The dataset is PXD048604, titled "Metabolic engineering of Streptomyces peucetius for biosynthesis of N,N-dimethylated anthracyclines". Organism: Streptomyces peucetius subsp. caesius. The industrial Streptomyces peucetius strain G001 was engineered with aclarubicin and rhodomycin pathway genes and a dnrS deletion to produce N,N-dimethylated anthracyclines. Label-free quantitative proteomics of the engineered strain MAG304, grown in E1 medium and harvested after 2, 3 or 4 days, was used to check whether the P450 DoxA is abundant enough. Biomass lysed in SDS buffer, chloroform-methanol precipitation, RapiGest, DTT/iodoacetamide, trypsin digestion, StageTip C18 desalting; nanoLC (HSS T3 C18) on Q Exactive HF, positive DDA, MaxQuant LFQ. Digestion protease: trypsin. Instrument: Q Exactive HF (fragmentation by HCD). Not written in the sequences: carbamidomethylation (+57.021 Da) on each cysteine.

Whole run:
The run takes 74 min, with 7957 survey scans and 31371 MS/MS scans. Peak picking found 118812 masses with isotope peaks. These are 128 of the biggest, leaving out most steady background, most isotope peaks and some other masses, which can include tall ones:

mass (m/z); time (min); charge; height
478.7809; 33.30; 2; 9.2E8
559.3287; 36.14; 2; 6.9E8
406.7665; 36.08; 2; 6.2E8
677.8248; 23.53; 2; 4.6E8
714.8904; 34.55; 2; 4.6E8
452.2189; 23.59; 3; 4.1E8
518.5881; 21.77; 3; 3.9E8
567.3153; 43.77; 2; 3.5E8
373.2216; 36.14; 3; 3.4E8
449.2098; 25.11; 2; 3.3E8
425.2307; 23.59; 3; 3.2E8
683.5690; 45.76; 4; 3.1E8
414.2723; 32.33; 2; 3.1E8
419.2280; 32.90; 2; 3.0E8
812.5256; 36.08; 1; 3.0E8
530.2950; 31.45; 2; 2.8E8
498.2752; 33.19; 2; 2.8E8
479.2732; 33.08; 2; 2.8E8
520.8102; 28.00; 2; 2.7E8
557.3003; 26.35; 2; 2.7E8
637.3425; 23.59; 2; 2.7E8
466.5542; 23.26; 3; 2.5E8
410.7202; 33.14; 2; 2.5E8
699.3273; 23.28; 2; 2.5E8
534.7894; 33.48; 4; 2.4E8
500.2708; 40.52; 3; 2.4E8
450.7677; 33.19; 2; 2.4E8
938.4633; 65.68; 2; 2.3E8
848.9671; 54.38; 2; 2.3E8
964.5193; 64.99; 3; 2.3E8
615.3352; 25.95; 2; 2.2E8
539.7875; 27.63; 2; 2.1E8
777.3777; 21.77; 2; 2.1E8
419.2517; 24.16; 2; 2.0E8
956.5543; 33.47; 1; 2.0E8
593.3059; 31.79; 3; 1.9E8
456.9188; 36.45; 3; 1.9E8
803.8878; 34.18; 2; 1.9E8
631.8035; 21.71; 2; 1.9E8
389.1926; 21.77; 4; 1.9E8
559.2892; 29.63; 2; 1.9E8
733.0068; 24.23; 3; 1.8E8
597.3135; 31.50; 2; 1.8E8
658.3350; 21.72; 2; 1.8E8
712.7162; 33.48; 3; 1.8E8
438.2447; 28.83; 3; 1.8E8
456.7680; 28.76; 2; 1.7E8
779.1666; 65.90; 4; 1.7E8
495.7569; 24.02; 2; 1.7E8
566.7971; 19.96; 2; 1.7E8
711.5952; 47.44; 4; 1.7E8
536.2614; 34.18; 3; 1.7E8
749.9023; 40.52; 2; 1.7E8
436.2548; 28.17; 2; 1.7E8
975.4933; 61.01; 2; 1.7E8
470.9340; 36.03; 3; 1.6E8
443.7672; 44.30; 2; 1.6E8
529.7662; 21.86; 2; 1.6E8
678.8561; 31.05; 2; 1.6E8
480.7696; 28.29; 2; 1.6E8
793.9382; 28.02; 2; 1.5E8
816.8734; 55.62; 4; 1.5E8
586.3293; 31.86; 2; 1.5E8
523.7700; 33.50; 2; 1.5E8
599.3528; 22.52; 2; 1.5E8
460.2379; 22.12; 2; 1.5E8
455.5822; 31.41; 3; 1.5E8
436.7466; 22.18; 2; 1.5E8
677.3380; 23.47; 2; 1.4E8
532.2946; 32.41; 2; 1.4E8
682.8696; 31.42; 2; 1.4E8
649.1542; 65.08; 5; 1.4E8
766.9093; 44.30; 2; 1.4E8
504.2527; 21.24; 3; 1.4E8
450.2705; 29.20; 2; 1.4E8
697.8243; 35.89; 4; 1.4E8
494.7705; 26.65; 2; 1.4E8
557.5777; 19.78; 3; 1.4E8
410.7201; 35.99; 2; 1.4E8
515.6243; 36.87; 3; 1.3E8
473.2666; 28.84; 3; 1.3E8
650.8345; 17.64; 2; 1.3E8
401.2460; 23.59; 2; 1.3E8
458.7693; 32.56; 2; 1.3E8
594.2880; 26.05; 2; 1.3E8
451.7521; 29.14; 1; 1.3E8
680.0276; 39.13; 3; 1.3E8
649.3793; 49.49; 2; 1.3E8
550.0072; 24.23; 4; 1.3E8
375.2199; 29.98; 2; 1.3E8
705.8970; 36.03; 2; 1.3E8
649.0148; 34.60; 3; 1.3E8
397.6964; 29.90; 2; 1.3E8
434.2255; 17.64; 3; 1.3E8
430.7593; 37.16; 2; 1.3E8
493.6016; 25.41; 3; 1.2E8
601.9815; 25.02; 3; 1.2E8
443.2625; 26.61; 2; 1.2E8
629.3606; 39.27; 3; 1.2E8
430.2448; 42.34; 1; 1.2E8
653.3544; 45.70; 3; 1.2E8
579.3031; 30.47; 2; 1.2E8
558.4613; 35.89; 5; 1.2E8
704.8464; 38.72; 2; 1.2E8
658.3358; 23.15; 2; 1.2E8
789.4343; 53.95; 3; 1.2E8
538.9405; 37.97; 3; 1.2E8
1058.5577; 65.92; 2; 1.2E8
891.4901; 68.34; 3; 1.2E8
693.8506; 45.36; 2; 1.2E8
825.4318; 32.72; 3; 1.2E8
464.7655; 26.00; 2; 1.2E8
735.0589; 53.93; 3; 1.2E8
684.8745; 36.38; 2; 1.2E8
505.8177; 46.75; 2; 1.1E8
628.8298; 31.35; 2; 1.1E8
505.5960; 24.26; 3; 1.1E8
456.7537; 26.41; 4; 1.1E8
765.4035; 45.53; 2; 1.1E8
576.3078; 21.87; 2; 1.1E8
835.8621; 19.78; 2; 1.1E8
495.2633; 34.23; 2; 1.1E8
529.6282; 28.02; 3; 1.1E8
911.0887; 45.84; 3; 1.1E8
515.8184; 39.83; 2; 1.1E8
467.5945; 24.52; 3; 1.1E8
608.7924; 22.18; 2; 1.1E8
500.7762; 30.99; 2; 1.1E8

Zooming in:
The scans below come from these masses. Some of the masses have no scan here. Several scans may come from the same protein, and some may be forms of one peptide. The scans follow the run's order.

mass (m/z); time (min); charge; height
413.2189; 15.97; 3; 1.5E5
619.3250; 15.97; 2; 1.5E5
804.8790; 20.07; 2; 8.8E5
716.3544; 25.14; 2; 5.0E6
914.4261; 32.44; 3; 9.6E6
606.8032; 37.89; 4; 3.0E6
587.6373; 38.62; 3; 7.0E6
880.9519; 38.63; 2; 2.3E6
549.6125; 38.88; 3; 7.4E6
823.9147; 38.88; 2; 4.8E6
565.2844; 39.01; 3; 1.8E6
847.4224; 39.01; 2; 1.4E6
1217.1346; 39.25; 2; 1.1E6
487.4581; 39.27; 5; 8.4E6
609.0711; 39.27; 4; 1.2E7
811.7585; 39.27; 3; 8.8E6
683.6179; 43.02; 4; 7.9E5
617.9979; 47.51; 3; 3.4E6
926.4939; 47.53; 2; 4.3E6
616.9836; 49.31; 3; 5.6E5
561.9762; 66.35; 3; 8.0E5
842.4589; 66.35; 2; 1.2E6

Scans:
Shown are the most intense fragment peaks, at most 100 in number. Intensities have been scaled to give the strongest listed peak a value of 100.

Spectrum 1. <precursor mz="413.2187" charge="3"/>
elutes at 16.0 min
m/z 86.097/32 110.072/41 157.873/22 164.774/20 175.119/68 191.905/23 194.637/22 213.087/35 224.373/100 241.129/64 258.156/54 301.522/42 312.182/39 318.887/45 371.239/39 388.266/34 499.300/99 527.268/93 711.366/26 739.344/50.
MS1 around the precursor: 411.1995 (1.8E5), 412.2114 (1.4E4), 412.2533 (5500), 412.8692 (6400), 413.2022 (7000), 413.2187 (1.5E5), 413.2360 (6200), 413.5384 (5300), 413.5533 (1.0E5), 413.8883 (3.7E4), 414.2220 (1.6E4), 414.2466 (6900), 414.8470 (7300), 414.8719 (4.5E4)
Peptide: TRLQPDTNHR 0.99
Matched peaks:
imm(L/I) 86.097
imm(H) 110.072
y1 175.119
int(PD) 213.087
b2-17 241.129
b2 258.156
y2 312.182
b3 371.239
b4 499.300
y4 527.268
b6 711.366
y6 739.344

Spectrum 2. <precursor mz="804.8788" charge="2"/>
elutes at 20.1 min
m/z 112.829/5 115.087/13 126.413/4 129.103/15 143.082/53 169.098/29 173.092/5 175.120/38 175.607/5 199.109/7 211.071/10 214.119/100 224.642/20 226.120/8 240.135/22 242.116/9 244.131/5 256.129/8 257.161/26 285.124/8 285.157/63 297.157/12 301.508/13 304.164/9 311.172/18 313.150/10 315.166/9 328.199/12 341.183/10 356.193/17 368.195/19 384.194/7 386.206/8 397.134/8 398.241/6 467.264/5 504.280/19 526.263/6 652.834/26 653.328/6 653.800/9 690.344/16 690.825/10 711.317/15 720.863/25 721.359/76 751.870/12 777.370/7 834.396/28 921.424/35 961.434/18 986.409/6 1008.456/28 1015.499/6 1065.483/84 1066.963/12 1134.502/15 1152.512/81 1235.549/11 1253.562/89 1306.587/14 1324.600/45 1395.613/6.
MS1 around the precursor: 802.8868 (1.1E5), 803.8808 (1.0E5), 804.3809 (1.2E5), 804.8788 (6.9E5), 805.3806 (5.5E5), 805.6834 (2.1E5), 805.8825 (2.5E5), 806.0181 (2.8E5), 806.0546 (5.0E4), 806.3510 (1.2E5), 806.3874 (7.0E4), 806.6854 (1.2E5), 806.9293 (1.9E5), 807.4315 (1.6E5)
Peptide: AAAAATSGSSGSGESLER 0.99
Matched peaks:
a2 115.087
b2 143.082
int(AT) 173.092
y1 175.120
b3 214.119
int(AAT-18) 226.120
int(AAT) 244.131
a4 257.161
b4 285.157
y2 304.164
int(AAAT) 315.166
a5 328.199
b5 356.193
y4 504.280
b7-18 526.263
y14-18^2 653.800
y6 690.344
y7 777.370
y8 834.396
y9 921.424
y10 1008.456
y11 1065.483
y12-18 1134.502
y12 1152.512
y13-18 1235.549
y13 1253.562
y14-18 1306.587
y14 1324.600

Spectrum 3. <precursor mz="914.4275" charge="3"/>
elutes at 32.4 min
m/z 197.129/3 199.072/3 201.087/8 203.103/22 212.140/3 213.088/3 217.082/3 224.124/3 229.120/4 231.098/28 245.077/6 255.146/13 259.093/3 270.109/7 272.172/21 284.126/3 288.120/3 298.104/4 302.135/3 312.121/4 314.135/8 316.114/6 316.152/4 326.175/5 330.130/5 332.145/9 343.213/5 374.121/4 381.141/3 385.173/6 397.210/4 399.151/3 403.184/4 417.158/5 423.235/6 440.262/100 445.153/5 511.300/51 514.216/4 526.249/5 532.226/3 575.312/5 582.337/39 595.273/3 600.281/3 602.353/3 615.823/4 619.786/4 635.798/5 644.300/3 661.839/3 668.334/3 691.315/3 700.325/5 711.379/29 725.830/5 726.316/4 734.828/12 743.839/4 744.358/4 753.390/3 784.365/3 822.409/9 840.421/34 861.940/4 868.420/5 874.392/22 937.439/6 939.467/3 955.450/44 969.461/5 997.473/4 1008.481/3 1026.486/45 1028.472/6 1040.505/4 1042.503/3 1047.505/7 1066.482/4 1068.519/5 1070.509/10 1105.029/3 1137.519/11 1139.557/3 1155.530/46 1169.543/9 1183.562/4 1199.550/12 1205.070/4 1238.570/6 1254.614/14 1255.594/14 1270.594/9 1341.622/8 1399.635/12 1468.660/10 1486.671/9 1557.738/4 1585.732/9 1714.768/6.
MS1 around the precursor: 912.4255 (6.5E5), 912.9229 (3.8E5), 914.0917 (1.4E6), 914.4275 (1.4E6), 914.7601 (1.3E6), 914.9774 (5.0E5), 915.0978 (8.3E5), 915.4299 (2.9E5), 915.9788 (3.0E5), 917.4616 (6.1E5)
Peptide: not identified

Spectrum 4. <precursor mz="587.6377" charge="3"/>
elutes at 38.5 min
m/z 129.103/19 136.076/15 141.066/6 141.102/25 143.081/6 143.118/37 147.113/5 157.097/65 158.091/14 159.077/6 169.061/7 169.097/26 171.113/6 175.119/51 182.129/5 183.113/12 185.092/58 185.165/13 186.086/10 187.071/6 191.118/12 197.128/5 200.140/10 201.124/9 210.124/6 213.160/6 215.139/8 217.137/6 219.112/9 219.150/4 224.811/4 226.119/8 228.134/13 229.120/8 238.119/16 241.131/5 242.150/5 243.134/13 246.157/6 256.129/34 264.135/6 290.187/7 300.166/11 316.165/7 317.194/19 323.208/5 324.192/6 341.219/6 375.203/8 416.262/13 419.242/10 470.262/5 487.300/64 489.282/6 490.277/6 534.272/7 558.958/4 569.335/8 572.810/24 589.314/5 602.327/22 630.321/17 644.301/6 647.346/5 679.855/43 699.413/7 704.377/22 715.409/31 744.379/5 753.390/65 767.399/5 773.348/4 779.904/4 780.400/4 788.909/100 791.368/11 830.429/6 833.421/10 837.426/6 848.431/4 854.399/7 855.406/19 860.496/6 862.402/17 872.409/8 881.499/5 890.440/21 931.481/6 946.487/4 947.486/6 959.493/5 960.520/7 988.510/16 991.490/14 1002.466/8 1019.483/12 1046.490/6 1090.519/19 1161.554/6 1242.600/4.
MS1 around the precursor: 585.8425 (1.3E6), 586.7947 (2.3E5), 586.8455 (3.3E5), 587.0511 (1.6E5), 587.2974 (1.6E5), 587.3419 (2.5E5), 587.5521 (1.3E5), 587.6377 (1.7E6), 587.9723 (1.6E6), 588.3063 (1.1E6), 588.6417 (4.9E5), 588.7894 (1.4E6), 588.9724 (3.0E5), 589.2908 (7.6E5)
Peptide: SPAFVDRGTDLDAVAAR 0.99
Matched peaks:
int(GT-18) 141.066
int(PA-28) 141.102
int(AA) 143.081
int(AV-28) 143.118
a2 157.097
y1-17 158.091
int(GT) 159.077
int(PA) 169.097
int(AV) 171.113
y1 175.119
b2 185.092
int(DA) 187.071
int(AF-28) 191.118
int(DL-28) 201.124
int(AF) 219.112
a3 228.134
int(DL) 229.120
b3-18 238.119
int(AVA) 242.150
y2 246.157
b3 256.129
y3-17 300.166
int(PAF) 316.165
y3 317.194
y4 416.262
y5 487.300
y11^2 572.810
y6 602.327
y12^2 630.321
y13^2 679.855
y7 715.409
y14-18^2 744.379
y14^2 753.390
y15-18^2 779.904
y15-17^2 780.400
y15^2 788.909
y10 988.510
b10 1046.490
y12-17 1242.600

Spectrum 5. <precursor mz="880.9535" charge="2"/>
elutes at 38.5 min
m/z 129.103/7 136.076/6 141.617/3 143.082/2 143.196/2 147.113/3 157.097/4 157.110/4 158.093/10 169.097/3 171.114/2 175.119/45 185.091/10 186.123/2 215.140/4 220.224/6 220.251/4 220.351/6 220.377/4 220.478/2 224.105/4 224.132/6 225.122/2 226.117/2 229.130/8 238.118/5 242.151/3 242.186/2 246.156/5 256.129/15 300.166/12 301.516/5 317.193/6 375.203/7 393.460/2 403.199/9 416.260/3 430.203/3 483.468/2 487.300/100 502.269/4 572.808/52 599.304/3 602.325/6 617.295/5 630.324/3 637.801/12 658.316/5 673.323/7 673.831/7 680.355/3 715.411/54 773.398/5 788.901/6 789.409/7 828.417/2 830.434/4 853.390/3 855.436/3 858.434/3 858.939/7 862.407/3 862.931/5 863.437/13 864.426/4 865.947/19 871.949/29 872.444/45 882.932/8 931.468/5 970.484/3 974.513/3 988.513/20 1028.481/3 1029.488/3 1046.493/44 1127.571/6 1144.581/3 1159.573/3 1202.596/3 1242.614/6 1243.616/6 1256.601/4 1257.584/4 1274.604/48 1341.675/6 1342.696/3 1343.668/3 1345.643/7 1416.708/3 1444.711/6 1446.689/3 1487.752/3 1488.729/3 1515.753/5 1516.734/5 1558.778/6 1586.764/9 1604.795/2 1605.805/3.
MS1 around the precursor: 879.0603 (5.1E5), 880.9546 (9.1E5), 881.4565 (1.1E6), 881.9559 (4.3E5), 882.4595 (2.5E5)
The same neutral mass as scan 4, in a different charge state and at about the same time. Shared peaks include that scan's y4, y5, y6, y7, y10, y11^2, y12^2 and y15^2.
Peptide: SPAFVDRGTDLDAVAAR 0.99
Matched peaks:
int(AA) 143.082
a2 157.097
y1-18 157.110
y1-17 158.093
int(PA) 169.097
int(AV) 171.114
y1 175.119
b2 185.091
y2-17 229.130
b3-18 238.118
int(AVA) 242.151
y2 246.156
b3 256.129
y3-17 300.166
y3 317.193
a4 375.203
b4 403.199
y4 416.260
int(DRGT) 430.203
y5 487.300
b5 502.269
y11^2 572.808
y6 602.325
b6 617.295
y12^2 630.324
b12^2 637.801
b13^2 673.323
b13^2+i 673.831
y7 715.411
b7 773.398
y15^2 788.901
y15^2+i 789.409
y16-18^2 828.417
y8 830.434
p-18^2 871.949
p-17^2 872.444
b9 931.468
y10-18 970.484
y10 988.513
b10-18 1028.481
b10-18+i 1029.488
b10 1046.493
y11-17 1127.571
b11 1159.573
y12-17 1242.614
y12-17+i 1243.616
b12-18 1256.601
b12-17 1257.584
b12 1274.604
y13-17 1341.675
b13 1345.643
a14 1416.708
b14 1444.711
y14-18 1487.752
y14-17 1488.729
b15 1515.753
y15-18 1558.778
b16 1586.764

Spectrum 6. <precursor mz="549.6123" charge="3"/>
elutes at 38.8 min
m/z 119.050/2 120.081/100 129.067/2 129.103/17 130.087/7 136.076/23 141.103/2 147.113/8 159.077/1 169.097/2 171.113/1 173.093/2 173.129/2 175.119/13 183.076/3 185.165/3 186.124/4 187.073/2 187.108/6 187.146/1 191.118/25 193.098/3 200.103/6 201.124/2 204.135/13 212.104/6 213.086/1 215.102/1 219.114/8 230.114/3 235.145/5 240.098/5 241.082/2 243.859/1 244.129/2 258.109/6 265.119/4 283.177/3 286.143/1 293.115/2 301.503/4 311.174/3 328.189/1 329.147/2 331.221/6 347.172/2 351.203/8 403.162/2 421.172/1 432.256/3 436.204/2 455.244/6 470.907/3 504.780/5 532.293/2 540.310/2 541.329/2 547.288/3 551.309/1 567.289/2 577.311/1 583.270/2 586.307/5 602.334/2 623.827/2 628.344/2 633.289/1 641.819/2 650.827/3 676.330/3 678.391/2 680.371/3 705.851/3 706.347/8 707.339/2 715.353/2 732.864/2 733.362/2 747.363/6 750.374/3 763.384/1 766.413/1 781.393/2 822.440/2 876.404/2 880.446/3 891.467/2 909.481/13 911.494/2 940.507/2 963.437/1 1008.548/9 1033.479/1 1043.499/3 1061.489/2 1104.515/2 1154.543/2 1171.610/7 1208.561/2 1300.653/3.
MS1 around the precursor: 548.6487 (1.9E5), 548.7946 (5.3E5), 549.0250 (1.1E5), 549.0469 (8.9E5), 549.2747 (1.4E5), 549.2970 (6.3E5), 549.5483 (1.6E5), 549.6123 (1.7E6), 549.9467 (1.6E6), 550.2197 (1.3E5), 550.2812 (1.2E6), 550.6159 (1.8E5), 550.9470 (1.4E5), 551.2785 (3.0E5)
Peptide: FAQEYVSDRTVFGK 0.99
Matched peaks:
imm(F) 120.081
y1-18 129.103
y1-17 130.087
imm(Y) 136.076
y1 147.113
int(TV-28) 173.129
y2-17 187.108
a2 191.118
int(AQ) 200.103
int(TV) 201.124
y2 204.135
b2 219.114
int(QE-28) 230.114
int(QE-18) 240.098
int(QE) 258.109
int(EY-28) 265.119
int(EY) 293.115
int(AQE) 329.147
b3 347.172
y3 351.203
int(QEY-18) 403.162
int(QEY) 421.172
y8^2 455.244
y9^2 504.780
y10^2 586.307
y11-18^2 641.819
y11^2 650.827
y12-18^2 705.851
y12-17^2 706.347
y13^2 750.374
y7 822.440
y8-18 891.467
y8 909.481
y9 1008.548
y10 1171.610
y11 1300.653
Probable co-eluting peptide: KGELIHPTVIDIEAEDKER [z=4] - y1 175.119, b2 186.124, y3 432.256, y5 676.330, b6 678.391, y6 747.363, y7 876.404, y9 1104.515

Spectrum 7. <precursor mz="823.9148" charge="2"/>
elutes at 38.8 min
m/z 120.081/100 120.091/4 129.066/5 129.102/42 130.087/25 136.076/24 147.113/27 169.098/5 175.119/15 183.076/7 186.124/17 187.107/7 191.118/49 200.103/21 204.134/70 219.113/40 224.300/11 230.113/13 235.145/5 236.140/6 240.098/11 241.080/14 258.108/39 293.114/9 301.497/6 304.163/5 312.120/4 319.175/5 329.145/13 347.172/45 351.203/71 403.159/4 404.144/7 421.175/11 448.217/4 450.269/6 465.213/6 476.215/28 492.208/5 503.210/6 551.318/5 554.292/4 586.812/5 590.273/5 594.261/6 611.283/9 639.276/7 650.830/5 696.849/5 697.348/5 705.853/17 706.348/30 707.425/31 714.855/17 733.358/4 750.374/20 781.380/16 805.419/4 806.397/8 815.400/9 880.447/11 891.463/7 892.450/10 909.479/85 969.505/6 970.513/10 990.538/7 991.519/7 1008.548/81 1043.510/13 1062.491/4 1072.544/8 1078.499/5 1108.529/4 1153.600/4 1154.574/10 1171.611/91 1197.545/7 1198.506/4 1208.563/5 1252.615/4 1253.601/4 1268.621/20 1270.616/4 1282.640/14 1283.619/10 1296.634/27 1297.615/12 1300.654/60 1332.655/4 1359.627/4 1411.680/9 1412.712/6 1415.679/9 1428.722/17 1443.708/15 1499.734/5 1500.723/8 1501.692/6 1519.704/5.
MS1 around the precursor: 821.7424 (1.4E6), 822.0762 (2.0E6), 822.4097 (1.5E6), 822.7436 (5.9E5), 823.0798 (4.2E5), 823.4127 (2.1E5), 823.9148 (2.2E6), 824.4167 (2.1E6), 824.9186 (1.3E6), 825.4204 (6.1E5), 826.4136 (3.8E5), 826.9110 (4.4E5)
Same neutral mass as scan 6, in a different charge state and at about the same time. Recurring here: that scan's y2, y3, y8, y9, y10, y11, y11^2 and y13^2.
Peptide: FAQEYVSDRTVFGK 0.99
Matched peaks:
imm(F) 120.081
y1-18 129.102
y1-17 130.087
imm(Y) 136.076
y1 147.113
y2-18 186.124
y2-17 187.107
a2 191.118
int(AQ) 200.103
y2 204.134
b2 219.113
int(QE-28) 230.113
int(QE-18) 240.098
int(QE) 258.108
int(EY) 293.114
int(VFG) 304.163
a3 319.175
int(AQE) 329.145
b3 347.172
y3 351.203
int(QEY-18) 403.159
int(QEY) 421.175
a4 448.217
y4 450.269
b4 476.215
int(AQEY) 492.208
y5 551.318
b10-18^2 590.273
a5 611.283
b5 639.276
y11^2 650.830
y12-18^2 705.853
y12-17^2 706.348
y6 707.425
y12^2 714.855
y13^2 750.374
y7-17 805.419
p-17^2 815.400
y8-18 891.463
y8-17 892.450
y8 909.479
y9-18 990.538
y9-17 991.519
y9 1008.548
b9-18 1078.499
y10-18 1153.600
y10-17 1154.574
y10 1171.611
b10 1197.545
a11 1268.621
y11-18 1282.640
y11-17 1283.619
b11 1296.634
y11 1300.654
y12-17 1411.680
y12 1428.722
y13 1499.734
b13 1500.723

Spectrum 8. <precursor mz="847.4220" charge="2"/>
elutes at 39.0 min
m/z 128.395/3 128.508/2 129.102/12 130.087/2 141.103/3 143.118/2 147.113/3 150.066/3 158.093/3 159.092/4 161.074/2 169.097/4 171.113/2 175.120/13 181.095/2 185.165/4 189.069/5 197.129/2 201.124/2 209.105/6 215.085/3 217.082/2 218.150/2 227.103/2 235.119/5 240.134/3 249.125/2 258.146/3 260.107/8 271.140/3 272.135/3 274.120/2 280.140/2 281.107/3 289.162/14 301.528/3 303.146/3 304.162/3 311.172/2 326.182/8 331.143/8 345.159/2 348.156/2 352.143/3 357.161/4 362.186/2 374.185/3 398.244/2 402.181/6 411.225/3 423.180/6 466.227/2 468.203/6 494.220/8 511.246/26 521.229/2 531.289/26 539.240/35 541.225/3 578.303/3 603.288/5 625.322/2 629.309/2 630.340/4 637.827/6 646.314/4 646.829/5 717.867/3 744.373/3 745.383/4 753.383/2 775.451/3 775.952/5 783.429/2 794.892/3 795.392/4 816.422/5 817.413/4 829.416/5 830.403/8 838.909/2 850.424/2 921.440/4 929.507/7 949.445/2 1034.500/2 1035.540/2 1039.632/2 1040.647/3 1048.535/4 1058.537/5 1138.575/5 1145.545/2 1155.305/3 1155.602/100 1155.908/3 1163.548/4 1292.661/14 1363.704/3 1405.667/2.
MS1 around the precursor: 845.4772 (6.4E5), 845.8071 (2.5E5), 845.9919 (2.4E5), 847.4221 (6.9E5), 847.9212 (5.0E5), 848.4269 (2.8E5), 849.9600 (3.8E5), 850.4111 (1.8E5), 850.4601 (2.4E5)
Peptide: GMAAAHPELAVDIENR 0.99
Matched peaks:
int(AV-28) 143.118
y1-17 158.093
a2 161.074
int(AV) 171.113
y1 175.120
b2 189.069
int(AH) 209.105
int(PE) 227.103
int(HP) 235.119
b3 260.107
y2-17 272.135
int(MAA) 274.120
int(AAH) 280.140
y2 289.162
a4 303.146
b4 331.143
int(MAAA) 345.159
a5 374.185
b5 402.181
int(PELA) 411.225
b10-18^2 466.227
a6 511.246
b6-18 521.229
y4 531.289
b6 539.240
y10^2 578.303
int(PELAVD) 625.322
y11-18^2 637.827
y5 646.314
y11^2 646.829
y13^2 717.867
y14-18^2 744.373
y6 745.383
y14^2 753.383
y7 816.422
p-17^2 838.909
y8 929.507
b10 949.445
b11 1048.535
y9 1058.537
y10-17 1138.575
b12-18 1145.545
y10 1155.602
b12 1163.548
y11 1292.661
y12 1363.704
b14 1405.667

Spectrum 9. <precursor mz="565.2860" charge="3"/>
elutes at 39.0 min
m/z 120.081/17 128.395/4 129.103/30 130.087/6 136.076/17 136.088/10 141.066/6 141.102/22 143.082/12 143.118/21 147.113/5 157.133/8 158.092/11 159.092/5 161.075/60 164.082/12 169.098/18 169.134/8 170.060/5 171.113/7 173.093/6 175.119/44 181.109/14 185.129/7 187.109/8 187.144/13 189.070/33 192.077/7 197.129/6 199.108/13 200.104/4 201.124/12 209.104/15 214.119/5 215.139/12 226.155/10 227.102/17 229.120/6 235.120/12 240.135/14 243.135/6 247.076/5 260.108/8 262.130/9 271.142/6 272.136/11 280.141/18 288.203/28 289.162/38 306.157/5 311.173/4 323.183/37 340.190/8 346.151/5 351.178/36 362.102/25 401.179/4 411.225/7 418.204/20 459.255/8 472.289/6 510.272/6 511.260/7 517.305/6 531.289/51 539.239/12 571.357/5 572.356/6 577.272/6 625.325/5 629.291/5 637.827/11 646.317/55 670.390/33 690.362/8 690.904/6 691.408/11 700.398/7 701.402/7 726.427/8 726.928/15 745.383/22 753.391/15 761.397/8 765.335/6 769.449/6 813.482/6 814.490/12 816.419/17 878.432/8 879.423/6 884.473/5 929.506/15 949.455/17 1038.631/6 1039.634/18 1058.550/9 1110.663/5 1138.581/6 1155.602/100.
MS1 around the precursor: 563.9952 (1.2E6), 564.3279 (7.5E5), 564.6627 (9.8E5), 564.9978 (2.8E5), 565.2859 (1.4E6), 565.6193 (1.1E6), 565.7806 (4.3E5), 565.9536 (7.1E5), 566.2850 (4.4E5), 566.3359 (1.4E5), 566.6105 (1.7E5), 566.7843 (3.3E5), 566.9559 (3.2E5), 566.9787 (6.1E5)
The same neutral mass as scan 8, in a different charge state and at about the same time. Recurring here: scan 8's y4, y5, y6, y7, y8, y9, y10 and y14^2.
Peptide: GMAAAHPELAVDIENR 0.99
Matched peaks:
int(AA) 143.082
int(AV-28) 143.118
int(LA-28) 157.133
y1-17 158.092
a2 161.075
int(AV) 171.113
y1 175.119
int(AH-28) 181.109
int(LA) 185.129
b2 189.070
int(PE-28) 199.108
int(DI-28) 201.124
int(AH) 209.104
int(AAA) 214.119
int(EL-28) 215.139
int(PE) 227.102
int(DI) 229.120
int(HP) 235.120
int(EL) 243.135
b3 260.108
y2-17 272.136
int(AAH) 280.141
y2 289.162
int(AHP) 306.157
int(PEL) 340.190
int(AAAH) 351.178
y3-17 401.179
int(PELA) 411.225
y3 418.204
y4 531.289
b6 539.239
y5-17 629.291
y11-18^2 637.827
y5 646.317
y6 745.383
y14^2 753.391
b8 765.335
y7 816.419
y8 929.506
b10 949.455
y9 1058.550
y10-17 1138.581
y10 1155.602

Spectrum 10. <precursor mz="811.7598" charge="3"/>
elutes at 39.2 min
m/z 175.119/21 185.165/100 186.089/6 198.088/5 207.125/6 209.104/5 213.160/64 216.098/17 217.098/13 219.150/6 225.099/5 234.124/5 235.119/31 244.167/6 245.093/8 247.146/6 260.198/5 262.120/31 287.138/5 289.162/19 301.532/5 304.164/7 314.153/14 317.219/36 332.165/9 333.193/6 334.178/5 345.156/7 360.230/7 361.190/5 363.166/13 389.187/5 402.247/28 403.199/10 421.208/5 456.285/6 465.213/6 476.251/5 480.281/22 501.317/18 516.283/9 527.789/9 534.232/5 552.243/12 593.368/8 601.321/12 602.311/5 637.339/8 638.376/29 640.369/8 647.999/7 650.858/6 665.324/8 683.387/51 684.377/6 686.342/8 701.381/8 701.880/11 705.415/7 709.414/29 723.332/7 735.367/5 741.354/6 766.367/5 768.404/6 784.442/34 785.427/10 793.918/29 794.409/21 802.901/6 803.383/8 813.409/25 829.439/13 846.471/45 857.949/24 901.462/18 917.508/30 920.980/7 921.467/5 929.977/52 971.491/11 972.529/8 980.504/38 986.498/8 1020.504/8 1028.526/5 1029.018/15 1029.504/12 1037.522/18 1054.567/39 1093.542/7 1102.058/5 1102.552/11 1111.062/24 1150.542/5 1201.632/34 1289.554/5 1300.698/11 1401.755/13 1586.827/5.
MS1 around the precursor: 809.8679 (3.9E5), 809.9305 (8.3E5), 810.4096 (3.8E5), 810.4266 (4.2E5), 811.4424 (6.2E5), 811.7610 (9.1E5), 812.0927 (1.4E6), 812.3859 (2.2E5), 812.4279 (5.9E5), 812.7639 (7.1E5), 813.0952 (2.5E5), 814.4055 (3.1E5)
Peptide: IVFNTGSGAGQTVFHAHAHVLGGR 0.99
Matched peaks:
y1 175.119
a2 185.165
int(GQ) 186.089
int(NT-18) 198.088
int(HA) 209.104
b2 213.160
int(NT) 216.098
int(VF-28) 219.150
int(FN-28) 234.124
int(VF) 247.146
int(FN) 262.120
int(GQT) 287.138
y3 289.162
int(FNT-18) 345.156
b3 360.230
int(VFN) 361.190
int(FNT) 363.166
y4 402.247
int(QTVF) 476.251
y5 501.317
y10^2 527.789
y11^2 601.321
y6 638.376
y12^2 650.858
y13^2 701.381
y13^2+i 701.880
y7 709.414
y15^2 793.918
b16^2 794.409
y16^2 829.439
y8 846.471
y17^2 857.949
y18^2 901.462
y9 917.508
y19-18^2 920.980
y19-17^2 921.467
y19^2 929.977
y20-18^2 971.491
y20^2 980.504
y21-18^2 1028.526
y21-17^2 1029.018
y21^2 1037.522
y10 1054.567
y22-18^2 1102.058
y22-17^2 1102.552
y22^2 1111.062
y11 1201.632
y12 1300.698
y13 1401.755
y15 1586.827

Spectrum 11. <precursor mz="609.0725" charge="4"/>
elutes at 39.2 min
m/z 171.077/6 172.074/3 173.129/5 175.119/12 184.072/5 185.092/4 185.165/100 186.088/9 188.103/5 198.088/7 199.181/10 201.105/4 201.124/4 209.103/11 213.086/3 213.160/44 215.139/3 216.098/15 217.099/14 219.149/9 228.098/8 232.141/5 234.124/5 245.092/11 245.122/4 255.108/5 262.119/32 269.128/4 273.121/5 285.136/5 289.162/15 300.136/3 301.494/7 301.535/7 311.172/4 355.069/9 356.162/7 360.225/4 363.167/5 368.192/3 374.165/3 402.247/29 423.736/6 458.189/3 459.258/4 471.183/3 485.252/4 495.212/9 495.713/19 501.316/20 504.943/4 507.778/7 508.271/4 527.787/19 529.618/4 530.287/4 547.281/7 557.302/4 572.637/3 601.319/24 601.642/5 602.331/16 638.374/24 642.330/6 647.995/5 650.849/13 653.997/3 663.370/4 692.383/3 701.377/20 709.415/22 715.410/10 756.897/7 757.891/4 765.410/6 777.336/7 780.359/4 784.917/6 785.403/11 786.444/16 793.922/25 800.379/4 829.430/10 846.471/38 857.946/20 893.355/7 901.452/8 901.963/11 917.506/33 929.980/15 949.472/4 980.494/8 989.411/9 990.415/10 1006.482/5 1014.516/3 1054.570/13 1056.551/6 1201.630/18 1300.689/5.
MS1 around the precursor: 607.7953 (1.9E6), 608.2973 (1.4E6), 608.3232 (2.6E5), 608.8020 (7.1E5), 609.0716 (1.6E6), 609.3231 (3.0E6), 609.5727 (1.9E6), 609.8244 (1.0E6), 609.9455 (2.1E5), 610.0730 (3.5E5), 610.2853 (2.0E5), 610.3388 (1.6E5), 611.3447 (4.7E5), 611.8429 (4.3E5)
Same neutral mass as scan 10, at another charge and at about the same time. Shared peaks include that scan's y12^2, y13^2, y15^2, y16^2, y17^2, y18^2, y19^2 and y20^2.
Peptide: IVFNTGSGAGQTVFHAHAHVLGGR 0.99
Matched peaks:
int(TV-28) 173.129
y1 175.119
a2 185.165
int(GQ) 186.088
int(NT-28) 188.103
int(NT-18) 198.088
int(TV) 201.124
int(HA) 209.103
b2 213.160
int(NT) 216.098
y2 232.141
int(FN-28) 234.124
int(NTG-18) 255.108
int(FN) 262.119
int(NTG) 273.121
int(FH) 285.136
y3 289.162
y6-17^2 311.172
b3 360.225
int(FNT) 363.167
y4 402.247
y8^2 423.736
y9^2 459.258
int(TVFH) 485.252
y5 501.316
y10^2 527.787
y15^3 529.618
b5-18 557.302
y11^2 601.319
y6 638.374
y12-17^2 642.330
y12^2 650.849
y20^3 653.997
y7-17 692.383
y13^2 701.377
y7 709.415
y14-17^2 756.897
y14^2 765.410
y15-18^2 784.917
b16-18^2 785.403
y15^2 793.922
y16^2 829.430
y8 846.471
y17^2 857.946
y18^2 901.452
y9 917.506
y19^2 929.980
y20^2 980.494
b11-18 1014.516
y10 1054.570
y11 1201.630
y12 1300.689

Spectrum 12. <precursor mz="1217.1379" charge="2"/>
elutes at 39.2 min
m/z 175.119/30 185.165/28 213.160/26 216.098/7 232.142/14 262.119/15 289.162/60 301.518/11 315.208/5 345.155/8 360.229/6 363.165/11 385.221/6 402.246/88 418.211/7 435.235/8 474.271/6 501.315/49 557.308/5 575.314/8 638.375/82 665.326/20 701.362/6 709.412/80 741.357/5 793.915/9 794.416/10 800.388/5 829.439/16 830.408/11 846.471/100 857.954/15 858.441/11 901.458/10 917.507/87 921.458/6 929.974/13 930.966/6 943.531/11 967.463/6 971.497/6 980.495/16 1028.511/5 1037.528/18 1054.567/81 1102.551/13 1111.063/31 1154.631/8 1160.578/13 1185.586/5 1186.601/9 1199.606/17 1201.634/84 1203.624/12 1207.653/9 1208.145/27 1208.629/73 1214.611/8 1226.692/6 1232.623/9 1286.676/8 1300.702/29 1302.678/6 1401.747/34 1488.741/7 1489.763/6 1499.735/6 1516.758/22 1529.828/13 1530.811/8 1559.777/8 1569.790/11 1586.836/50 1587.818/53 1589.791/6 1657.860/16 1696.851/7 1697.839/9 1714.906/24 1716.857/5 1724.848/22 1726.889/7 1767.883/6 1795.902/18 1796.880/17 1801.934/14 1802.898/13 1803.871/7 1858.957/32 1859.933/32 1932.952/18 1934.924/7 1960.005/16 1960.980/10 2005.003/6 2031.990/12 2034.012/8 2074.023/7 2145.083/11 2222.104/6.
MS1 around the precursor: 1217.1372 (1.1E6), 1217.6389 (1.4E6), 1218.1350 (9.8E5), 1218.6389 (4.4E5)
The same neutral mass as scan 11, at another charge and at about the same time. Shared peaks include scan 11's y11, y12, y15^2, y16^2, y17^2, y18^2, y19^2 and y20^2.
Peptide: IVFNTGSGAGQTVFHAHAHVLGGR 0.99
Matched peaks:
y1 175.119
a2 185.165
b2 213.160
int(NT) 216.098
y2 232.142
int(FN) 262.119
y3 289.162
int(FNT-18) 345.155
b3 360.229
int(FNT) 363.165
y4-17 385.221
y4 402.246
b4 474.271
y5 501.315
b5-18 557.308
b5 575.314
y6 638.375
b7-18 701.362
y7 709.412
y15^2 793.915
y15^2+i 794.416
y16^2 829.439
b9-17 830.408
y8 846.471
y17^2 857.954
y18^2 901.458
y9 917.507
y19-17^2 921.458
y19^2 929.974
y20-18^2 971.497
y20^2 980.495
y21-18^2 1028.511
y21^2 1037.528
y10 1054.567
y22-17^2 1102.551
y22^2 1111.063
y23^2 1160.578
y11 1201.634
p-18^2 1208.145
p-17^2 1208.629
b13-18 1214.611
b13 1232.623
y12 1300.702
y13 1401.747
b15-17 1499.735
b15 1516.758
y14 1529.828
b16-18 1569.790
y15 1586.836
b16 1587.818
y16 1657.860
y17-18 1696.851
y17-17 1697.839
y17 1714.906
b17 1724.848
b18 1795.902
y18 1801.934
y19 1858.957
b19 1932.952
y20 1960.005
b20 2031.990
y21 2074.023
b21 2145.083

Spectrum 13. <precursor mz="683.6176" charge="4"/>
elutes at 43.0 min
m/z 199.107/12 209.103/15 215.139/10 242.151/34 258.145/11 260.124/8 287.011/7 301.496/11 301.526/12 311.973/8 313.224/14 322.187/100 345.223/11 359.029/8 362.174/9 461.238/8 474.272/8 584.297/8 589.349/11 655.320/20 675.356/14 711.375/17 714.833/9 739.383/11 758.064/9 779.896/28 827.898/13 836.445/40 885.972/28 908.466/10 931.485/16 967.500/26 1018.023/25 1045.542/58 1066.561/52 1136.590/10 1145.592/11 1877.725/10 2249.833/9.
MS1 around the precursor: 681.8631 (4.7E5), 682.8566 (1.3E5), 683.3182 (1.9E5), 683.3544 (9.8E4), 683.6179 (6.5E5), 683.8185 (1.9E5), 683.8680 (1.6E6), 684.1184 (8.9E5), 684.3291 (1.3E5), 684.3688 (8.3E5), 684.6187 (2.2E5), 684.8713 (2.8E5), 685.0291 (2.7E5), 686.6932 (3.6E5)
Peptide: AIGVTGTPTYVIGGERLDGGKSQEGLR 0.90
Matched peaks:
int(TP) 199.107
b3 242.151
int(GVT) 258.145
int(TGT) 260.124
y3 345.223
int(PTYV) 461.238
y4 474.272
y20^3 711.375
y15^2 779.896
y16^2 836.445
y17^2 885.972
y9 931.485
y18^2 967.500
y19^2 1018.023
y20^2 1066.561
y22-18^2 1136.590
y22^2 1145.592

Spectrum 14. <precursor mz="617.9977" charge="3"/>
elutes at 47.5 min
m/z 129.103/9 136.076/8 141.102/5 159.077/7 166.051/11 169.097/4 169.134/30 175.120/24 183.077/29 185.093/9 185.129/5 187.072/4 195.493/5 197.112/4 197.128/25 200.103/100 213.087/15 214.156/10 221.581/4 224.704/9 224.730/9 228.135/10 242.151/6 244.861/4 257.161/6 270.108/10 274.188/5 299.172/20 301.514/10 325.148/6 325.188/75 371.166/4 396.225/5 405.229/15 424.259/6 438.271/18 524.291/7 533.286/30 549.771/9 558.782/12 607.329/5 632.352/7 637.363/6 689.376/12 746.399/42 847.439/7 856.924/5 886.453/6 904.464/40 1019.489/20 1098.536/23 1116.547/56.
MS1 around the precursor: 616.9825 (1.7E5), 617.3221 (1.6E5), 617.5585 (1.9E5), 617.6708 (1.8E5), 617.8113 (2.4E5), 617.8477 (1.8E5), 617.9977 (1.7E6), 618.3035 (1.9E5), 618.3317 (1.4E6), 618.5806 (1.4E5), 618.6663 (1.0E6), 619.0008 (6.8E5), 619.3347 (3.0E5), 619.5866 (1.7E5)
Peptide: AQVPVQLPDGTGGVQMVR 0.99
Matched peaks:
int(GT) 159.077
int(VP-28) 169.134
y1 175.120
b2-17 183.077
int(PD-28) 185.093
int(VP) 197.128
b2 200.103
int(PD) 213.087
int(QL-28) 214.156
int(QV) 228.135
int(QL) 242.151
y2-17 257.161
int(PDG) 270.108
y2 274.188
b3 299.172
int(QVP) 325.188
b4 396.225
y3 405.229
int(QVPV) 424.259
int(PVQL) 438.271
y4 533.286
y11-18^2 549.771
y11^2 558.782
y5 632.352
y6 689.376
y7 746.399
y8 847.439
y9-18 886.453
y9 904.464
y10 1019.489
y11-18 1098.536
y11 1116.547

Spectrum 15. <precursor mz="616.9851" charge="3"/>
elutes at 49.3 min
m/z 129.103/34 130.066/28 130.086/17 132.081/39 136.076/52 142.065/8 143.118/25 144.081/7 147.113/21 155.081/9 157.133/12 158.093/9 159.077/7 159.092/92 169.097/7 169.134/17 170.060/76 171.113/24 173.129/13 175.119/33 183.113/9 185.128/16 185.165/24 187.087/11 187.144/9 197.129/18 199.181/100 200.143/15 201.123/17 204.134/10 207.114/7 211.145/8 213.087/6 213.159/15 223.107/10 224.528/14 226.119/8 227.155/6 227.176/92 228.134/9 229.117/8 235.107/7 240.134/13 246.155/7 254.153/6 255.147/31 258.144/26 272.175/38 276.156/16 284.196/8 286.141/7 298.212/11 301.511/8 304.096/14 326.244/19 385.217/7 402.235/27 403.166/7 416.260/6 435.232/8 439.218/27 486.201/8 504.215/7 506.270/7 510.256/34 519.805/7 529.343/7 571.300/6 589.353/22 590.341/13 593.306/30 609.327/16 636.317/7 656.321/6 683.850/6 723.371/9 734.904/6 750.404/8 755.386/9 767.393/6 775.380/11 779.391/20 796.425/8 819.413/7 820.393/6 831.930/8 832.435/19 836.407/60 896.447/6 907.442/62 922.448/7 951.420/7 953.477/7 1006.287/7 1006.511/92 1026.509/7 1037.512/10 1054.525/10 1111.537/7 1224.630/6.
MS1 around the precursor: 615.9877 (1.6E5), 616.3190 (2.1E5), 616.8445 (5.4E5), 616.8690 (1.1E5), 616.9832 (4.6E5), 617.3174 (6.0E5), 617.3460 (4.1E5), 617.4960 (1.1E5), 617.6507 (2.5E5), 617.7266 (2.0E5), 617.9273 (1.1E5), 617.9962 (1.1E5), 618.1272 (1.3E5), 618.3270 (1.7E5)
Peptide: WLDRPGVETWVAYEK 0.99
Matched peaks:
y1-18 129.103
y2-17^2 130.066
y1-17 130.086
imm(Y) 136.076
y1 147.113
imm(W) 159.092
y2-18 258.144
a2 272.175
y2 276.156
int(GVE) 286.141
int(LDR) 385.217
y3 439.218
y4 510.256
b4 571.300
y5 609.327
y13^2 775.380
y14^2 831.930
y7 896.447
b8 953.477
b9-17 1037.512
b9 1054.525
Probable co-eluting peptide: LIVAGWSAYPR [z=2] - y1 175.119, b2 227.176, b3 326.244, y3 435.232, y4 506.270, y5 593.306, y7 836.407, y8 907.442, y9 1006.511

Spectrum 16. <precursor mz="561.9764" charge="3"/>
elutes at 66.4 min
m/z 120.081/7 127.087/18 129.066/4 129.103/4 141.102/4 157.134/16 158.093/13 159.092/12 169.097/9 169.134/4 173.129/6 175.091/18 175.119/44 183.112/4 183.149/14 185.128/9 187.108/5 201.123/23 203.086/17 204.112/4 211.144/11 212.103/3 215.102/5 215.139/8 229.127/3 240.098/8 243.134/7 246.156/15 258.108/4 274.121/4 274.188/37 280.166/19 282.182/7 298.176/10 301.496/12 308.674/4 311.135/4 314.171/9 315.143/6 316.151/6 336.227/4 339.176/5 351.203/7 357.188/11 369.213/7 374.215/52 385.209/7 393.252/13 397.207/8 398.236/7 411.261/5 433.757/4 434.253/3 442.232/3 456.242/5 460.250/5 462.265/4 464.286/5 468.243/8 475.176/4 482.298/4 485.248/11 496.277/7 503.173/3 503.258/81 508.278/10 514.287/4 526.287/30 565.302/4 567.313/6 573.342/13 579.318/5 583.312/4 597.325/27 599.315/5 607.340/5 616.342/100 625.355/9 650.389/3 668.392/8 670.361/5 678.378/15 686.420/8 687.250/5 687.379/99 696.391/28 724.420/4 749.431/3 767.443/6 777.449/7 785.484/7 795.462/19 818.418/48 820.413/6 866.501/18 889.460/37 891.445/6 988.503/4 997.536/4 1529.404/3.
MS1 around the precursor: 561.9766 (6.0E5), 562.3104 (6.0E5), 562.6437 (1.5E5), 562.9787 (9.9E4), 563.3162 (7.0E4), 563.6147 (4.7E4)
Peptide: APLSIDVVAMALEQAR 0.99
Matched peaks:
a2 141.102
int(AL-28) 157.134
y1-17 158.093
b2 169.097
int(LS-28) 173.129
int(AM-28) 175.091
y1 175.119
int(LS-18) 183.112
int(PL-28) 183.149
int(AL) 185.128
int(DV-28) 187.108
int(LS) 201.123
int(AM) 203.086
int(PL) 211.144
int(DV) 215.102
int(LE-28) 215.139
y2-17 229.127
int(EQ-18) 240.098
int(LE) 243.134
y2 246.156
int(EQ) 258.108
int(AMA) 274.121
int(PLS-18) 280.166
b3 282.182
int(PLS) 298.176
y5^2 308.674
int(DVV) 314.171
int(SID) 316.151
b4-18 351.203
y3-17 357.188
b4 369.213
y3 374.215
int(DVVA) 385.209
int(PLSI) 411.261
int(ALEQ) 442.232
b5-18 464.286
b5 482.298
y4-18 485.248
y4 503.258
int(PLSID) 526.287
b6-18 579.318
b6 597.325
y5-17 599.315
y5 616.342
int(PLSIDV) 625.355
b7-18 678.378
y6 687.379
b7 696.391
b8-18 777.449
b8 795.462
y7 818.418
b9 866.501
y8 889.460
b10 997.536

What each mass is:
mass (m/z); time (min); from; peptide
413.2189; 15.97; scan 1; TRLQPDTNHR
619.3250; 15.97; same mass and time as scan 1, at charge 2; TRLQPDTNHR
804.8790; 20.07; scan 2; AAAAATSGSSGSGESLER
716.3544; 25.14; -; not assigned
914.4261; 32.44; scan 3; not assigned
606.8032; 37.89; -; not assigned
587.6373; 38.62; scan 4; SPAFVDRGTDLDAVAAR
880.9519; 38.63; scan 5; SPAFVDRGTDLDAVAAR
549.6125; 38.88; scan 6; FAQEYVSDRTVFGK
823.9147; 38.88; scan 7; FAQEYVSDRTVFGK
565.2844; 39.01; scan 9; GMAAAHPELAVDIENR
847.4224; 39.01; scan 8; GMAAAHPELAVDIENR
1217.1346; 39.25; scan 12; IVFNTGSGAGQTVFHAHAHVLGGR
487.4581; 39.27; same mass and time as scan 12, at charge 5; IVFNTGSGAGQTVFHAHAHVLGGR
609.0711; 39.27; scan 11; IVFNTGSGAGQTVFHAHAHVLGGR
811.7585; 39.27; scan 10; IVFNTGSGAGQTVFHAHAHVLGGR
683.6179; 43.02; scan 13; AIGVTGTPTYVIGGERLDGGKSQEGLR
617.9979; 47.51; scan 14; AQVPVQLPDGTGGVQMVR
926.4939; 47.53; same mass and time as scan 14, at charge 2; AQVPVQLPDGTGGVQMVR
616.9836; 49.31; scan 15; WLDRPGVETWVAYEK
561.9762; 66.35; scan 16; APLSIDVVAMALEQAR
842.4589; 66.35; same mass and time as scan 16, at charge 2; APLSIDVVAMALEQAR